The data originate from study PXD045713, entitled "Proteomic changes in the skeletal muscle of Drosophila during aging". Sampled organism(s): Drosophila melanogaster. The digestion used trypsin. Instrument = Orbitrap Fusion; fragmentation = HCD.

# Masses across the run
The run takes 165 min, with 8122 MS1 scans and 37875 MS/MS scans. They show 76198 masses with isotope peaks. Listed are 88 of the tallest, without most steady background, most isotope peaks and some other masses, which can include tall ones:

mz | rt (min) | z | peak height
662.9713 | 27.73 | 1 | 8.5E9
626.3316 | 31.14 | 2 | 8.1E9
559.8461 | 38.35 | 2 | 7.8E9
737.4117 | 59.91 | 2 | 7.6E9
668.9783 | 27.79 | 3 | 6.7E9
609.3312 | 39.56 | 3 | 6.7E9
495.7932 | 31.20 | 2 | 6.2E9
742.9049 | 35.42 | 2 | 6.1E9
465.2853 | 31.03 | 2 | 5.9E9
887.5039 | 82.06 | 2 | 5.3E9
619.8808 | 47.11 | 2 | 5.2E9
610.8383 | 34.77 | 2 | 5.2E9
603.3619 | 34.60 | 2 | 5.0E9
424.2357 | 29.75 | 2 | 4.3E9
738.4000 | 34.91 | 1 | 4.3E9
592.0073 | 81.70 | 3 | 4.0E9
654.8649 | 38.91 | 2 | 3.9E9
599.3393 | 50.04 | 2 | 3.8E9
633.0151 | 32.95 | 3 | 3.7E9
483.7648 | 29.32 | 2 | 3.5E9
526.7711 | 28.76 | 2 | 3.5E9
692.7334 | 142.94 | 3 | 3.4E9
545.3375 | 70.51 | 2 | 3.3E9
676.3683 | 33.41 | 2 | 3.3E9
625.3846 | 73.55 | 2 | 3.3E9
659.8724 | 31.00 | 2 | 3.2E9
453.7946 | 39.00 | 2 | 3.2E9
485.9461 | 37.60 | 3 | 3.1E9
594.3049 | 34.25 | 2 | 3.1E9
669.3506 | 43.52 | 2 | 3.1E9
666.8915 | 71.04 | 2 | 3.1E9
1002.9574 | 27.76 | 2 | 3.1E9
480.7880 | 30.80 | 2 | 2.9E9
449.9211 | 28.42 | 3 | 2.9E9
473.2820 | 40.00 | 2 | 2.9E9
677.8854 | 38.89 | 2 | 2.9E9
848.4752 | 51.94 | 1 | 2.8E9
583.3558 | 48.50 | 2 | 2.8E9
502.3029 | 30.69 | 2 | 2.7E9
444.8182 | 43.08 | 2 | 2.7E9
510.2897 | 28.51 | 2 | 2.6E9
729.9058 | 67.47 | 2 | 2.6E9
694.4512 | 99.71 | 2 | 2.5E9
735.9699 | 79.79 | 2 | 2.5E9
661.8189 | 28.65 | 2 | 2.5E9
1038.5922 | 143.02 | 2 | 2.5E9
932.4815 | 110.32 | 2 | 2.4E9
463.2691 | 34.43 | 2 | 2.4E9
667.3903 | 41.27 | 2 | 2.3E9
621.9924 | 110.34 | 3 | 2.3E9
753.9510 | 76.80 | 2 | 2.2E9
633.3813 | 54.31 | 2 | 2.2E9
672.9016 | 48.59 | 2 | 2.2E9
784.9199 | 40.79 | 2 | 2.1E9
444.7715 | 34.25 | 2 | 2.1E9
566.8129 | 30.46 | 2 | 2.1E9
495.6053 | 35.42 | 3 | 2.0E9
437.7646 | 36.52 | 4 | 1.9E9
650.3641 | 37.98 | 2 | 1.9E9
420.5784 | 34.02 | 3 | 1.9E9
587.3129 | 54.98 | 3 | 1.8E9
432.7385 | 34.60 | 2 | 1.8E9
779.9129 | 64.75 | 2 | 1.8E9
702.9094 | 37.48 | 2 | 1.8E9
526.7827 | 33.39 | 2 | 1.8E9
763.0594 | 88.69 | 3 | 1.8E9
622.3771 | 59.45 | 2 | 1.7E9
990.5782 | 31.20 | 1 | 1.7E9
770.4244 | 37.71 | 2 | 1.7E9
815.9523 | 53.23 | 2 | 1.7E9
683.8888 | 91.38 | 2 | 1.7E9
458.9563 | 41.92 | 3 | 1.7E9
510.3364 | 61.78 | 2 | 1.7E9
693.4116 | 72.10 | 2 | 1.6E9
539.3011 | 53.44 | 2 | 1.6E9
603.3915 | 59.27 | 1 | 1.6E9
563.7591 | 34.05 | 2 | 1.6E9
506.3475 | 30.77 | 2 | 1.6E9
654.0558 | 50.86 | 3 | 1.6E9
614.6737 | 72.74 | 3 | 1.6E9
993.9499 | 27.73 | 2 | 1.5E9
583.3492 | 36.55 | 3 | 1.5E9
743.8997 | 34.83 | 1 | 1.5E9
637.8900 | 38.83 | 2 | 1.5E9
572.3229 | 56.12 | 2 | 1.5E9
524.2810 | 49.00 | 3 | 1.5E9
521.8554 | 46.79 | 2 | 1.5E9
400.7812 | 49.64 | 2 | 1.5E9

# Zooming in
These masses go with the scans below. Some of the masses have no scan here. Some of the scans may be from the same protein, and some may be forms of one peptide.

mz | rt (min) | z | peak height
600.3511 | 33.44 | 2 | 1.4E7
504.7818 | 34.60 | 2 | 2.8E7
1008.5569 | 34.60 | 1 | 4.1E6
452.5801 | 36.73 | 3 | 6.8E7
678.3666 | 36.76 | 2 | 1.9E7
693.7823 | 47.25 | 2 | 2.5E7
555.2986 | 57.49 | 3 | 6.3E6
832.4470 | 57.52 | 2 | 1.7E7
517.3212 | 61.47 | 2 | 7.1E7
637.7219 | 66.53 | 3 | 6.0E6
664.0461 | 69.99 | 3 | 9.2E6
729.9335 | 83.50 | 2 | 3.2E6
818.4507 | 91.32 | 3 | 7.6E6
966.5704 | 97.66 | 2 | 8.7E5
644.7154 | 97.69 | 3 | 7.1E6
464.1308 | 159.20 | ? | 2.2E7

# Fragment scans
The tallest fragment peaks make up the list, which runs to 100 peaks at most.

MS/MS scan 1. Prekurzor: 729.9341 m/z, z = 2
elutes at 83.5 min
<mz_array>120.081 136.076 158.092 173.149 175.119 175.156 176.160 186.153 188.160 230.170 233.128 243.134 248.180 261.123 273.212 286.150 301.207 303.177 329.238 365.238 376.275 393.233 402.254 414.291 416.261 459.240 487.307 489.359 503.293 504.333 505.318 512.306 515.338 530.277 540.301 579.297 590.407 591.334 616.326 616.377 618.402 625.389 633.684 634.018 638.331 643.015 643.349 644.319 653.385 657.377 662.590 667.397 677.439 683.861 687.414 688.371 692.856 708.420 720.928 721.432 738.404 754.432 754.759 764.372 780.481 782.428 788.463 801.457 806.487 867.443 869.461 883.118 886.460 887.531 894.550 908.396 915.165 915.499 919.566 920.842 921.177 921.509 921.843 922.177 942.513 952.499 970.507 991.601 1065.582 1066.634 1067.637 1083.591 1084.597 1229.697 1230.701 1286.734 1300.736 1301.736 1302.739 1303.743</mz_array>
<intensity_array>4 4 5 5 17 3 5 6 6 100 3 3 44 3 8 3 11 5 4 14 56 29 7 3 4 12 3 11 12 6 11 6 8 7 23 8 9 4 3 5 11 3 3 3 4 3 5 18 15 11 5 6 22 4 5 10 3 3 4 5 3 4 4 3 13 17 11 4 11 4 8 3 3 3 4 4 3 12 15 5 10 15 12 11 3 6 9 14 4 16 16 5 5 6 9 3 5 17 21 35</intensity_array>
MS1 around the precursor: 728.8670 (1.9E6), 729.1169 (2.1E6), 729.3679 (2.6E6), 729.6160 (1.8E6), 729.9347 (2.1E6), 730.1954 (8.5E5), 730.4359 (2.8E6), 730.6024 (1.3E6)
Peak labels: 120.081 (imm. F), 136.076 (imm. Y), 230.170 (tag ion), 365.238 (a1), 376.275 (y1), 393.233 (b1), 489.359 (y2), 512.306 (a2), 540.301 (b2), 590.407 (y3), 625.389 (a3), 653.385 (b3), 677.439 (y4), 720.928 (p-H2O++), 721.432 (p-H2O++ 13C), 754.432 (a4), 782.428 (b4), 788.463 (y5-H2O), 806.487 (y5), 869.461 (b5), 919.566 (y6), 942.513 (a6), 952.499 (b6-H2O), 970.507 (b6), 1065.582 (b7-H2O), 1066.634 (y7), 1067.637 (y7 13C), 1083.591 (b7), 1084.597 (b7 13C)
Assignment: [TMT6plex]-YFLESTIK[TMT6plex] [99%]
From: Large ribosomal subunit protein mL66 (mRpS18A, Q8IGA1)

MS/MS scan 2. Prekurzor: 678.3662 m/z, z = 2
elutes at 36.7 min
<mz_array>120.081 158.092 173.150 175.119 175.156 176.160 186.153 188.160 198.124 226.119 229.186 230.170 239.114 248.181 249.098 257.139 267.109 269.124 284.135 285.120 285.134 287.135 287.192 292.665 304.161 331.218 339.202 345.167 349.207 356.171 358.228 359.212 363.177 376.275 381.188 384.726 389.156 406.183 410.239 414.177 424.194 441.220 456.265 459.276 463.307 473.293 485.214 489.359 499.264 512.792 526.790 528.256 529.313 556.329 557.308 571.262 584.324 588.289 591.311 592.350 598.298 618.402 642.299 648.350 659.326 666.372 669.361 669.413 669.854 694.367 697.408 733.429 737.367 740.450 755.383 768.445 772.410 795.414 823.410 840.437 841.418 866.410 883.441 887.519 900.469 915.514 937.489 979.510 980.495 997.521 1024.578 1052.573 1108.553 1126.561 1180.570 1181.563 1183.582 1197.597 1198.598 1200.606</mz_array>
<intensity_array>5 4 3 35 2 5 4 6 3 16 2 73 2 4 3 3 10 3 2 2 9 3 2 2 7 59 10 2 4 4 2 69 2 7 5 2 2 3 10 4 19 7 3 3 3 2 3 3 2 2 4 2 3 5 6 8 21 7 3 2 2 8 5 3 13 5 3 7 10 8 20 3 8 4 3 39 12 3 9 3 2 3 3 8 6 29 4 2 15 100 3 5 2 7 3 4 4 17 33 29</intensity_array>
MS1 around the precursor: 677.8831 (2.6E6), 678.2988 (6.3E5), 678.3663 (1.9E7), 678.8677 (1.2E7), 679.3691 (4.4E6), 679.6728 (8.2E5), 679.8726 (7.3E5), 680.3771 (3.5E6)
Peak labels: 120.081 (imm. F), 158.092 (y1-NH3), 175.119 (y1), 198.124 (internal PQ-CO), 226.119 (internal PQ), 230.170 (tag ion), 239.114 (internal HE-CO), 249.098 (internal HE-H2O), 257.139 (internal FH-CO), 267.109 (internal HE), 285.134 (internal FH), 287.135 (y2-NH3), 304.161 (y2), 331.218 (a1), 339.202 (internal PQL), 356.171 (internal AFH), 359.212 (b1), 410.239 (internal PQLA), 414.177 (internal FHE), 424.194 (y3-NH3), 441.220 (y3), 456.265 (b2), 485.214 (internal AFHE), 499.264 (y8++), 526.790 (b7++), 556.329 (a3), 557.308 (internal PQLAF), 571.262 (y4-NH3), 584.324 (b3), 588.289 (y4), 591.311 (b8++), 642.299 (y5-NH3), 659.326 (y5), 669.361 (p-H2O++), 669.413 (a4), 669.854 (p-NH3++), 694.367 (internal PQLAFH), 697.408 (b4), 740.450 (a5), 755.383 (y6-NH3), 768.445 (b5), 772.410 (y6), 883.441 (y7-NH3), 887.519 (a6), 900.469 (y7), 915.514 (b6), 979.510 (y8-H2O), 980.495 (y8-NH3), 997.521 (y8), 1024.578 (a7), 1052.573 (b7)
Assignment: [TMT6plex]-EPQLAFHER [99%]
From: Probable 26S proteasome non-ATPase regulatory subunit 3 (Rpn3, P25161)

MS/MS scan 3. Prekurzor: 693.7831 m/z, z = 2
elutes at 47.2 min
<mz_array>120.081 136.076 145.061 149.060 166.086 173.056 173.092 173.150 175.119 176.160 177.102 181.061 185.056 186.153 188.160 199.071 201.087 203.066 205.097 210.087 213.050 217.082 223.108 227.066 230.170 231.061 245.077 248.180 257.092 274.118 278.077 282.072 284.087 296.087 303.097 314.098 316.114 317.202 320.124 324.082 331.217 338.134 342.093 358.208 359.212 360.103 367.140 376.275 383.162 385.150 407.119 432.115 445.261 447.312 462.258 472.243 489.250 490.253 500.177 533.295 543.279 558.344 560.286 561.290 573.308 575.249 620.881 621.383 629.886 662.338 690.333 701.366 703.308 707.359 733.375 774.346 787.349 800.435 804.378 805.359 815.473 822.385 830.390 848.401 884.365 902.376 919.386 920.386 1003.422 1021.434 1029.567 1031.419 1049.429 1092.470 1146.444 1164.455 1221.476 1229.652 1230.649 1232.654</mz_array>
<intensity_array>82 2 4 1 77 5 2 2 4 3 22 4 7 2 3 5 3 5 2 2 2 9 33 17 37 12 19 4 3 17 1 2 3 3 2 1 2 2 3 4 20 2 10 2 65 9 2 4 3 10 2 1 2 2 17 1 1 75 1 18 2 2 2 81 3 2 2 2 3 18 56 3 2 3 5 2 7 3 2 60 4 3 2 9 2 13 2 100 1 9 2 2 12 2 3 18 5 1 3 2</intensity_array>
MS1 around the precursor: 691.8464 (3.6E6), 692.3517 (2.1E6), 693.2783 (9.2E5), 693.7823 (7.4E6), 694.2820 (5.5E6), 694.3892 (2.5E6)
Peak labels: 120.081 (imm. F), 145.061 (internal DG-CO), 166.086 (y1), 173.056 (internal DG), 173.092 (internal AE-CO), 201.087 (internal AE), 203.066 (internal DD-CO), 205.097 (y2-H2O), 217.082 (internal ED-CO), 223.108 (y2), 227.066 (internal ED-H2O), 230.170 (tag ion), 231.061 (internal DD), 245.077 (internal ED), 316.114 (internal AED), 320.124 (y3-H2O), 331.217 (a1), 338.134 (y3), 342.093 (internal EDD-H2O), 359.212 (b1), 360.103 (internal EDD), 462.258 (a2), 472.243 (b2-H2O), 490.253 (b2), 533.295 (a3), 543.279 (b3-H2O), 561.290 (b3), 662.338 (a4), 690.333 (b4), 787.349 (b5-H2O), 805.359 (b5), 902.376 (b6-H2O), 920.386 (b6), 1021.434 (a7), 1031.419 (b7-H2O), 1049.429 (b7), 1146.444 (b8-H2O), 1164.455 (b8), 1221.476 (b9)
Assignment: [TMT6plex]-EMAEDDEDGF [99%]
From: Probable 26S proteasome non-ATPase regulatory subunit 3 (Rpn3, P25161)
Probably co-isolated: [TMT6plex]-EVDQVINVSR (2+), giving 175.119 (y1), 573.308 (b3), 701.366 (b4), 800.435 (b5), 815.473 (y7), 1029.567 (y9)

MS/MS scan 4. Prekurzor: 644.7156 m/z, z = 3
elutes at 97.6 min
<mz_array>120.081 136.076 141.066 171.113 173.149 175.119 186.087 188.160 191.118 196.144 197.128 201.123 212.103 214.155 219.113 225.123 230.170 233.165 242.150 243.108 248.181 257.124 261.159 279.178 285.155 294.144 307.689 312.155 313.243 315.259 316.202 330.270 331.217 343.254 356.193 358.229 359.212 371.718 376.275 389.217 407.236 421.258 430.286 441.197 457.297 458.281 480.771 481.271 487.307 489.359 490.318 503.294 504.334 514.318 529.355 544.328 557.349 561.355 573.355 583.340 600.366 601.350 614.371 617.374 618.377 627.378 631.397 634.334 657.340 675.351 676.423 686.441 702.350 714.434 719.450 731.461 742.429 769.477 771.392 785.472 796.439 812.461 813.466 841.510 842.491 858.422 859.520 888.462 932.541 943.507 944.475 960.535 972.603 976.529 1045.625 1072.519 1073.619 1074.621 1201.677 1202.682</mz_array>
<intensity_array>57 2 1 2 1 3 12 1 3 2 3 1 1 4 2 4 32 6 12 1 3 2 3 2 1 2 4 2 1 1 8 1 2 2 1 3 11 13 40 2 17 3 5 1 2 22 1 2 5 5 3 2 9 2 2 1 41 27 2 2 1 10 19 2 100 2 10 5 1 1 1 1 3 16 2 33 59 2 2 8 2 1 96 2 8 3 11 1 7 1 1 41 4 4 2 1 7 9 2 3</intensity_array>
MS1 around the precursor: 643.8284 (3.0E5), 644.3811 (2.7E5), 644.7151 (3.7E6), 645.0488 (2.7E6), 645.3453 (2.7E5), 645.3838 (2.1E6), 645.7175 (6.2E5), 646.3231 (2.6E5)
Peak labels: 120.081 (imm. F), 171.113 (internal LG), 186.087 (internal GQ), 191.118 (internal AF-CO), 214.155 (internal LQ-CO), 219.113 (internal AF), 230.170 (tag ion), 233.165 (internal FL-CO), 242.150 (internal LQ), 243.108 (internal GGQ), 257.124 (internal GQA), 261.159 (internal FL), 285.155 (internal VGQ), 331.217 (a1), 356.193 (internal VGQA), 359.212 (b1), 376.275 (y1), 389.217 (internal FLQ), 430.286 (a2), 458.281 (b2), 487.307 (y2-NH3), 504.334 (y2), 529.355 (a3), 544.328 (y3-NH3), 557.349 (b3), 561.355 (y3), 600.366 (y4-H2O), 601.350 (y4-NH3), 614.371 (b4), 618.377 (y4), 714.434 (y5-NH3), 731.461 (y5), 742.429 (b5), 785.472 (a6), 796.439 (b6-NH3), 813.466 (b6), 842.491 (y6-NH3), 859.520 (y6), 932.541 (a7), 943.507 (b7-NH3), 960.535 (b7), 972.603 (y7), 1045.625 (a8), 1073.619 (b8), 1074.621 (b8 13C), 1201.677 (b9), 1202.682 (b9 13C)
Assignment: [TMT6plex]-EVVGQAFLQLGGQK[TMT6plex] [99%]
From: FI22329p1 (CG18493-RA, S5M3N6)
Probably co-isolated: [TMT6plex]-QVGSIFDVSHMLQSR (3+), giving 175.119 (y1), 457.297 (b2), 503.294 (y4), 514.318 (b3), 634.334 (y5), 771.392 (y6), 858.422 (y7), 976.529 (b7), 1072.519 (y9)

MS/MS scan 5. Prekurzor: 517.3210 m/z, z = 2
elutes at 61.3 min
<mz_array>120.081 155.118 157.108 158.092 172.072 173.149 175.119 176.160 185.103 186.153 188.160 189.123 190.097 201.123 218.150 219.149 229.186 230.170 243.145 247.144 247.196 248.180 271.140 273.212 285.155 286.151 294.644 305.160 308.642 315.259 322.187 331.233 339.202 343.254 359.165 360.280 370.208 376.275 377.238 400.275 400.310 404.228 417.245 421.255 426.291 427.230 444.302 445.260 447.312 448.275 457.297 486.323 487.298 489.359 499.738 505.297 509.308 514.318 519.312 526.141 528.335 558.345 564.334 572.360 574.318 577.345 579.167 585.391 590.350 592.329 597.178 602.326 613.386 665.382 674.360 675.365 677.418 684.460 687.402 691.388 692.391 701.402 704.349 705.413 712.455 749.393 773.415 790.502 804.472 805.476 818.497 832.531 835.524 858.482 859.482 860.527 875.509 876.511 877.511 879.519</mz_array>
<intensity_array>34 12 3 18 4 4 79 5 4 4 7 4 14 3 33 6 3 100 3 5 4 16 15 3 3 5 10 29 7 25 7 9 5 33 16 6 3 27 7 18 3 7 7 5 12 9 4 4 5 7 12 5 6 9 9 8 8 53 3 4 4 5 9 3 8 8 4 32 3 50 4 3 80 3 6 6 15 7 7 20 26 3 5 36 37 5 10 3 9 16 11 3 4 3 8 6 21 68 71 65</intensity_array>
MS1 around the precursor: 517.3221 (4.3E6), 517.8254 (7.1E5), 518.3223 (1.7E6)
Peak labels: 120.081 (imm. F), 157.108 (y1-H2O), 158.092 (y1-NH3), 175.119 (y1), 230.170 (tag ion), 271.140 (internal NGV), 305.160 (y2-NH3), 315.259 (a1), 322.187 (y2), 343.254 (b1), 370.208 (internal NGVV), 404.228 (y3-NH3), 421.255 (y3), 457.297 (b2), 486.323 (a3), 514.318 (b3), 577.345 (y5), 585.391 (a4), 613.386 (b4), 674.360 (y6-NH3), 684.460 (a5), 691.388 (y6), 712.455 (b5)
Assignment: [TMT6plex]-LNGVVFR [99%]
From: Probable 26S proteasome non-ATPase regulatory subunit 3 (Rpn3, P25161)

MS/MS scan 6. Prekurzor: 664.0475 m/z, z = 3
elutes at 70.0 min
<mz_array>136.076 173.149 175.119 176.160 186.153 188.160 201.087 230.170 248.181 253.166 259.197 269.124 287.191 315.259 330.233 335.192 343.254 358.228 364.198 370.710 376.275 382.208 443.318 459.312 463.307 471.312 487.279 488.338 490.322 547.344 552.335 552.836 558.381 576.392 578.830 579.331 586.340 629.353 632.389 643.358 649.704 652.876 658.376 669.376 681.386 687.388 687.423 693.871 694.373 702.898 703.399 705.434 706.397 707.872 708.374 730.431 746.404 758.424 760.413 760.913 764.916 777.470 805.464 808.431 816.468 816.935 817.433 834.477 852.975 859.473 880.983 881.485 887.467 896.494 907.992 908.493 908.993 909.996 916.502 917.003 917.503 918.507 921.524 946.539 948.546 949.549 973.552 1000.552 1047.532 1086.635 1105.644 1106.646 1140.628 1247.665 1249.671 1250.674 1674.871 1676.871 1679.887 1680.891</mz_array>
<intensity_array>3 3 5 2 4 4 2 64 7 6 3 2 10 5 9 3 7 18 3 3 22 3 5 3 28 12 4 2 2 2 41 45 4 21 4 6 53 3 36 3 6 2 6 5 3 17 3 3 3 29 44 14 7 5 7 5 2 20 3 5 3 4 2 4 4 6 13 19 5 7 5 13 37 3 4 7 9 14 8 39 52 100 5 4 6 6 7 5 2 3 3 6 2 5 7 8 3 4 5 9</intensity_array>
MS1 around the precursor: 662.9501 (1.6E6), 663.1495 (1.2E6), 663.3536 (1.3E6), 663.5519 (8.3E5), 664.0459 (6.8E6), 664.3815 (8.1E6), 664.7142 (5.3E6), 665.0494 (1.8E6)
Peak labels: 230.170 (tag ion), 259.197 (a1), 287.191 (b1), 330.233 (a2), 358.228 (b2), 376.275 (y1), 443.318 (a3), 463.307 (y2), 471.312 (b3), 487.279 (y6-NH3++), 552.335 (y7++), 552.836 (y7++ 13C), 558.381 (y3-H2O), 576.392 (y3), 578.830 (b9++), 586.340 (b4), 658.376 (p-NH3+++), 669.376 (b5-H2O), 687.388 (b5), 687.423 (y4-H2O), 702.898 (y10++), 703.399 (y10++ 13C), 705.434 (y4), 707.872 (b11++), 708.374 (b11++ 13C), 730.431 (a6), 758.424 (b6), 760.413 (y11++), 816.468 (y5-H2O), 834.477 (y5), 859.473 (a7), 887.467 (b7), 973.552 (y6-NH3), 1000.552 (b8), 1086.635 (y7-NH3)
Assignment: [TMT6plex]-GAIDTAELREELSK[TMT6plex] [99%]
From: LD35289p (Dmel\CG8003, Q9VTB0)

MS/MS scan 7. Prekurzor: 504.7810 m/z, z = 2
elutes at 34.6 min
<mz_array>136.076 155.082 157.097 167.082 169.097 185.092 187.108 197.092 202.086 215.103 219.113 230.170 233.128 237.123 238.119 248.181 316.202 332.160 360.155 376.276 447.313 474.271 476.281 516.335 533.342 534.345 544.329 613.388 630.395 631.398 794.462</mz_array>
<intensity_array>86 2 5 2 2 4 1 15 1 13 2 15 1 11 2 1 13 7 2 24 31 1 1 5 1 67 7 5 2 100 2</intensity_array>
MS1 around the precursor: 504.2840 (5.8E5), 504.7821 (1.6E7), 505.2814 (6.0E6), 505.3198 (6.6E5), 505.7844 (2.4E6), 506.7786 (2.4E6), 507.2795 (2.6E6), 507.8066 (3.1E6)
Peak labels: 136.076 (imm. Y), 157.097 (internal PS-CO), 167.082 (internal PS-H2O), 185.092 (internal PS), 187.108 (a2), 197.092 (b2-H2O), 215.103 (b2), 230.170 (tag ion), 316.202 (y4++), 360.155 (b3-H2O), 376.276 (y1), 447.313 (y2), 516.335 (y3-H2O), 534.345 (y3), 613.388 (y4-H2O), 631.398 (y4), 794.462 (y5)
Assignment: [Acetyl]-ATYPSAK[TMT6plex] [90%]
From: Guanosine-3',5'-bis(diphosphate) 3'-pyrophosphohydrolase MESH1 (Mesh1, Q9VAM9)

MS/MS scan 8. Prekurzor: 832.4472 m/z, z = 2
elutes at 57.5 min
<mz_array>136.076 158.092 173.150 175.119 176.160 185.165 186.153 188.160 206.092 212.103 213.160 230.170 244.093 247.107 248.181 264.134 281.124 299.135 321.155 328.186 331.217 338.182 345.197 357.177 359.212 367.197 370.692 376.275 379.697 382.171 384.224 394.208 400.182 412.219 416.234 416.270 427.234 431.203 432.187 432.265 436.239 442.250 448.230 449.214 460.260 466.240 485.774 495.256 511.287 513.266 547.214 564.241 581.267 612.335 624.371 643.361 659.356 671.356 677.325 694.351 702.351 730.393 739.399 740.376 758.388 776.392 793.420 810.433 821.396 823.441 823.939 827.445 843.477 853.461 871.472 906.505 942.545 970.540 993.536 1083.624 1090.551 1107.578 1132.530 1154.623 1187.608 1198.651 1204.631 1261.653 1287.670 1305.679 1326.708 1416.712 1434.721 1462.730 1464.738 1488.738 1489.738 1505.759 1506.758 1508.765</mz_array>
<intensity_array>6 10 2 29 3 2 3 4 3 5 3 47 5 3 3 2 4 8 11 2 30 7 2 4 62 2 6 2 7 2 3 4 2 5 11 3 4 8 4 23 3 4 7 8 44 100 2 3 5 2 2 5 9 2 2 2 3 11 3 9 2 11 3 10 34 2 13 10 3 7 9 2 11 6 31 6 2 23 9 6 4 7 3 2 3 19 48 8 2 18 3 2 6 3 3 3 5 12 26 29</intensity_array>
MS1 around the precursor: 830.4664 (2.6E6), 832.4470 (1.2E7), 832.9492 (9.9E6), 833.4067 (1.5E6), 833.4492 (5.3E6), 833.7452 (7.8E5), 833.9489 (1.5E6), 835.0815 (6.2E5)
Peak labels: 136.076 (imm. Y), 158.092 (y1-NH3), 175.119 (y1), 185.165 (internal IV-CO), 212.103 (internal PN), 213.160 (internal IV), 230.170 (tag ion), 244.093 (internal DQ), 281.124 (internal PNS-H2O), 299.135 (internal PNS), 321.155 (y2-NH3), 328.186 (internal VLD), 331.217 (a1), 338.182 (y2), 357.177 (internal LDQ), 359.212 (b1), 400.182 (internal TPNS), 412.219 (internal PNSI), 432.265 (a2), 442.250 (b2-H2O), 448.230 (y3-H2O), 449.214 (y3-NH3), 460.260 (b2), 466.240 (y3), 511.287 (internal PNSIV), 564.241 (y4-NH3), 581.267 (y4), 624.371 (internal PNSIVL), 643.361 (a4), 671.356 (b4), 677.325 (y5-NH3), 694.351 (y5), 730.393 (a5), 740.376 (b5-H2O), 758.388 (b5), 776.392 (y6-NH3), 793.420 (y6), 823.441 (p-H2O++), 823.939 (p-NH3++), 843.477 (a6), 853.461 (b6-H2O), 871.472 (b6), 906.505 (y7), 942.545 (a7), 970.540 (b7), 993.536 (y8), 1083.624 (b8), 1090.551 (y9-NH3), 1107.578 (y9), 1187.608 (y10-NH3), 1198.651 (b9), 1204.631 (y10), 1287.670 (y11-H2O), 1305.679 (y11), 1326.708 (b10)
Assignment: [TMT6plex]-ETPNSIVLDQYR [99%]
From: Cystathionine beta-synthase (Cbs, Q9VRD9)

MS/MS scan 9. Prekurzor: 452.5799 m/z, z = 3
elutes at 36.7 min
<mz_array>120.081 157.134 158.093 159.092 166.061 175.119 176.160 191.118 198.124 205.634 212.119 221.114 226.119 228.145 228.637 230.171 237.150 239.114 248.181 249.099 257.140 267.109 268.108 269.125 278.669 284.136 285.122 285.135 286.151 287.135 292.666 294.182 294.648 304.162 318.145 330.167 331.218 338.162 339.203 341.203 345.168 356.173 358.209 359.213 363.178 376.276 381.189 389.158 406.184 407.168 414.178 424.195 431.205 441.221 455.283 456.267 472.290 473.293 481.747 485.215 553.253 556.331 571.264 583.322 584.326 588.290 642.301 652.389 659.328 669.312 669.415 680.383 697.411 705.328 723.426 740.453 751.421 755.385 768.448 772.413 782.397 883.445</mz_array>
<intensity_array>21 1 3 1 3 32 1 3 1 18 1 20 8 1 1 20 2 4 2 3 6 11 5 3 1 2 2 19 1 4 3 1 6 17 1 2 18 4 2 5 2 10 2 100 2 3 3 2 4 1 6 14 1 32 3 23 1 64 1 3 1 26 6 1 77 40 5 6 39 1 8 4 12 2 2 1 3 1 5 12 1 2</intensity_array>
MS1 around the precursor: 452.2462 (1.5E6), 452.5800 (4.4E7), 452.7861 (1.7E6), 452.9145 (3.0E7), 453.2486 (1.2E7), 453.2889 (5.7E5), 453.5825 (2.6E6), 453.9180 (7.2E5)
The same neutral mass as scan 2, at another charge and at about the same time. Recurring here: scan 2's b4, b5, y1, y2, y3, y4, y5 and y6.
Peak labels: 120.081 (imm. F), 158.093 (y1-NH3), 175.119 (y1), 198.124 (internal PQ-CO), 221.114 (y3++), 226.119 (internal PQ), 230.171 (tag ion), 239.114 (internal HE-CO), 249.099 (internal HE-H2O), 257.140 (internal FH-CO), 267.109 (internal HE), 285.135 (internal FH), 286.151 (y2-H2O), 287.135 (y2-NH3), 294.648 (y4++), 304.162 (y2), 330.167 (y5++), 331.218 (a1), 339.203 (internal PQL), 356.173 (internal AFH), 359.213 (b1), 414.178 (internal FHE), 424.195 (y3-NH3), 441.221 (y3), 456.267 (b2), 485.215 (internal AFHE), 556.331 (a3), 571.264 (y4-NH3), 584.326 (b3), 588.290 (y4), 642.301 (y5-NH3), 659.328 (y5), 669.415 (a4), 680.383 (b4-NH3), 697.411 (b4), 740.453 (a5), 751.421 (b5-NH3), 755.385 (y6-NH3), 768.448 (b5), 772.413 (y6), 883.445 (y7-NH3)
Assignment: [TMT6plex]-EPQLAFHER [99%]
From: Probable 26S proteasome non-ATPase regulatory subunit 3 (Rpn3, P25161)

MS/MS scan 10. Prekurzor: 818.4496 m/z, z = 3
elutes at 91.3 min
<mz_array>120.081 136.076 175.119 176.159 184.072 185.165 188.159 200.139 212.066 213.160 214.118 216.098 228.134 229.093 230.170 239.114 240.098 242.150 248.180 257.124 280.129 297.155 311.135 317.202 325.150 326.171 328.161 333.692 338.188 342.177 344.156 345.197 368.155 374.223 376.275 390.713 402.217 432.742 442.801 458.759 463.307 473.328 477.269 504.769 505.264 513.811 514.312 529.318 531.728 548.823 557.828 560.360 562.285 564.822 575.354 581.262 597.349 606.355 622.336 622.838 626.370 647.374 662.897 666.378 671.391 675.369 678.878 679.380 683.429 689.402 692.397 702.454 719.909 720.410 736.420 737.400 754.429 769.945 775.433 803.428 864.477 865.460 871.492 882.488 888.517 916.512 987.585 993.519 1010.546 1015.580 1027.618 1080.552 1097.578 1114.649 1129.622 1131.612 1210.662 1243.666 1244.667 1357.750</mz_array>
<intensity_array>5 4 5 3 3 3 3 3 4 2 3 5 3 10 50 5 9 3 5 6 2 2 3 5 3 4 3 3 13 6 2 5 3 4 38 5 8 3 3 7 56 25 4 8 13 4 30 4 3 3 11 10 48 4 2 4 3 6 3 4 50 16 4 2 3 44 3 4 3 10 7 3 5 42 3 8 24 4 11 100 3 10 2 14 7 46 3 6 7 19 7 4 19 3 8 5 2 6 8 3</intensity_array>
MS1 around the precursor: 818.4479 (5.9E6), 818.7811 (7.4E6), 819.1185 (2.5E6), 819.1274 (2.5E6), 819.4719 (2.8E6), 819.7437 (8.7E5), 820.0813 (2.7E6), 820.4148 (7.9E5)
Peak labels: 136.076 (imm. Y), 185.165 (internal LV-CO), 200.139 (internal NL-CO), 213.160 (internal LV), 214.118 (internal VN), 216.098 (internal SQ), 228.134 (internal NL), 229.093 (internal NN), 230.170 (tag ion), 242.150 (internal LQ), 257.124 (internal QQ), 317.202 (b1), 328.161 (internal VNN), 342.177 (internal NNL), 344.156 (internal SQQ), 374.223 (b2), 376.275 (y1), 432.742 (y5-H2O++), 463.307 (y2), 477.269 (a3), 505.264 (b3), 562.285 (b4), 626.370 (y3), 647.374 (a5), 675.369 (b5), 736.420 (y4-H2O), 737.400 (y4-NH3), 754.429 (y4), 775.433 (a6), 803.428 (b6), 864.477 (y5-H2O), 865.460 (y5-NH3), 882.488 (y5), 888.517 (a7), 916.512 (b7), 987.585 (a8), 993.519 (y6-NH3), 1010.546 (y6), 1015.580 (b8), 1080.552 (y7-NH3), 1097.578 (y7), 1129.622 (b9), 1210.662 (y8), 1243.666 (b10), 1244.667 (b10 13C)
Assignment: [TMT6plex]-SGMGLQLVNNLSQQQYSK[TMT6plex] [99%]
From: IP09275p (Q29QN8)
Probably co-isolated: [TMT6plex]-DK[TMT6plex]PLDSPIDVLDESPK[TMT6plex] (3+), giving 473.328 (y2), 560.360 (y3), 689.402 (y4), 702.454 (b2), 1027.618 (b5), 1114.649 (b6), 1131.612 (y8)

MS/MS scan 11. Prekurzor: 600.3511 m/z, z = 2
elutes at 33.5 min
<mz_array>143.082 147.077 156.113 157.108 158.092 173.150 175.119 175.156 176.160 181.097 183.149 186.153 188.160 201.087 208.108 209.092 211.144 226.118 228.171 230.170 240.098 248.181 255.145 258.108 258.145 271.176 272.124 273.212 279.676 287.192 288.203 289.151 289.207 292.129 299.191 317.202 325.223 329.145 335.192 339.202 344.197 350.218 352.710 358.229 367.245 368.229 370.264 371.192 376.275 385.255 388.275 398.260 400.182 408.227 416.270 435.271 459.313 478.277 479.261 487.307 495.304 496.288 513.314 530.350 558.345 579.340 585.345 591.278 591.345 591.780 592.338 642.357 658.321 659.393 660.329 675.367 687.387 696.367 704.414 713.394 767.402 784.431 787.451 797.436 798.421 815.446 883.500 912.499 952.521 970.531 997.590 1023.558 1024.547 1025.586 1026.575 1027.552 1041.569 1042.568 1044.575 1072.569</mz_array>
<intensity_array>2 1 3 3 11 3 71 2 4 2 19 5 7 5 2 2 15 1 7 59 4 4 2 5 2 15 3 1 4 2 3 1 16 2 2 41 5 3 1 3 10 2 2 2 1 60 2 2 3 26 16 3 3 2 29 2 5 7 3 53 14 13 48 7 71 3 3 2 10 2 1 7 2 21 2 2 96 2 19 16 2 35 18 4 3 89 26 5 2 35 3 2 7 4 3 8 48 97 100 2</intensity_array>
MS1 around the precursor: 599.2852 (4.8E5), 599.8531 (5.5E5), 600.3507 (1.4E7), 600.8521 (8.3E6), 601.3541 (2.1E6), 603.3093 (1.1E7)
Peak labels: 143.082 (internal AA), 157.108 (y1-H2O), 158.092 (y1-NH3), 175.119 (y1), 183.149 (internal PL-CO), 201.087 (internal AE), 211.144 (internal PL), 226.118 (internal QP), 230.170 (tag ion), 240.098 (internal EQ-H2O), 258.108 (internal EQ), 271.176 (y2-NH3), 272.124 (internal AAE), 288.203 (y2), 289.207 (a1), 317.202 (b1), 329.145 (internal AEQ), 339.202 (internal QPL), 367.245 (y3-H2O), 368.229 (y3-NH3), 371.192 (internal VAAE), 385.255 (y3), 388.275 (a2), 398.260 (b2-H2O), 400.182 (internal AAEQ), 416.270 (b2), 459.313 (a3), 487.307 (b3), 495.304 (y4-H2O), 496.288 (y4-NH3), 513.314 (y4), 530.350 (a4), 558.345 (b4), 591.345 (p-H2O++), 642.357 (y5), 659.393 (a5), 687.387 (b5), 696.367 (y6-NH3), 713.394 (y6), 767.402 (y7-NH3), 784.431 (y7), 787.451 (a6), 797.436 (b6-H2O), 798.421 (b6-NH3), 815.446 (b6), 883.500 (y8), 912.499 (b7), 997.590 (a8), 1025.586 (b8)
Assignment: [TMT6plex]-SVAAEQPLR [99%]
From: Leishmanolysin-like peptidase (Invadolysin, Q9VH19)

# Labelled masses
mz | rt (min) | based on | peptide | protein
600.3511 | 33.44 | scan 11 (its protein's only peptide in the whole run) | [TMT6plex]-SVAAEQPLR | Invadolysin (rests on one peptide)
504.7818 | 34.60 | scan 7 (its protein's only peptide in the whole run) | [Acetyl]-ATYPSAK[TMT6plex] | Mesh1 (rests on one peptide)
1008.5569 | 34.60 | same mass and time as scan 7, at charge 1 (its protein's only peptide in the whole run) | [Acetyl]-ATYPSAK[TMT6plex] | Mesh1 (rests on one peptide)
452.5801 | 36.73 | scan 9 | [TMT6plex]-EPQLAFHER | Rpn3
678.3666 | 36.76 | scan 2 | [TMT6plex]-EPQLAFHER | Rpn3
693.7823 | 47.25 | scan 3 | [TMT6plex]-EMAEDDEDGF | Rpn3
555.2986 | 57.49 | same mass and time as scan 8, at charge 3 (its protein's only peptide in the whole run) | [TMT6plex]-ETPNSIVLDQYR | Cbs (rests on one peptide)
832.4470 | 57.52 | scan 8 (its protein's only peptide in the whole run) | [TMT6plex]-ETPNSIVLDQYR | Cbs (rests on one peptide)
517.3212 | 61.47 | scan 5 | [TMT6plex]-LNGVVFR | Rpn3
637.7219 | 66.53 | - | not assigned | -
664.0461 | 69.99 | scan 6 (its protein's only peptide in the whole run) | [TMT6plex]-GAIDTAELREELSK[TMT6plex] | LD35289p (Q9VTB0) (rests on one peptide)
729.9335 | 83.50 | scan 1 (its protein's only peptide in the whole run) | [TMT6plex]-YFLESTIK[TMT6plex] | mRpS18A (rests on one peptide)
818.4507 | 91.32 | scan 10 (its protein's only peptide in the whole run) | [TMT6plex]-SGMGLQLVNNLSQQQYSK[TMT6plex] | IP09275p (Q29QN8) (rests on one peptide)
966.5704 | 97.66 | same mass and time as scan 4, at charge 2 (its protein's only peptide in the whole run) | [TMT6plex]-EVVGQAFLQLGGQK[TMT6plex] | FI22329p1 (S5M3N6) (rests on one peptide)
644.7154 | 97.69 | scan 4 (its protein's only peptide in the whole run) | [TMT6plex]-EVVGQAFLQLGGQK[TMT6plex] | FI22329p1 (S5M3N6) (rests on one peptide)
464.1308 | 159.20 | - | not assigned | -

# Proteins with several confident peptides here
- Scans 2, 3, 5 and 9: 3 peptides of Probable 26S proteasome non-ATPase regulatory subunit 3 (Rpn3, P25161). These scans cover residues 71-77, 432-440 and 485-494 of its 494 residues.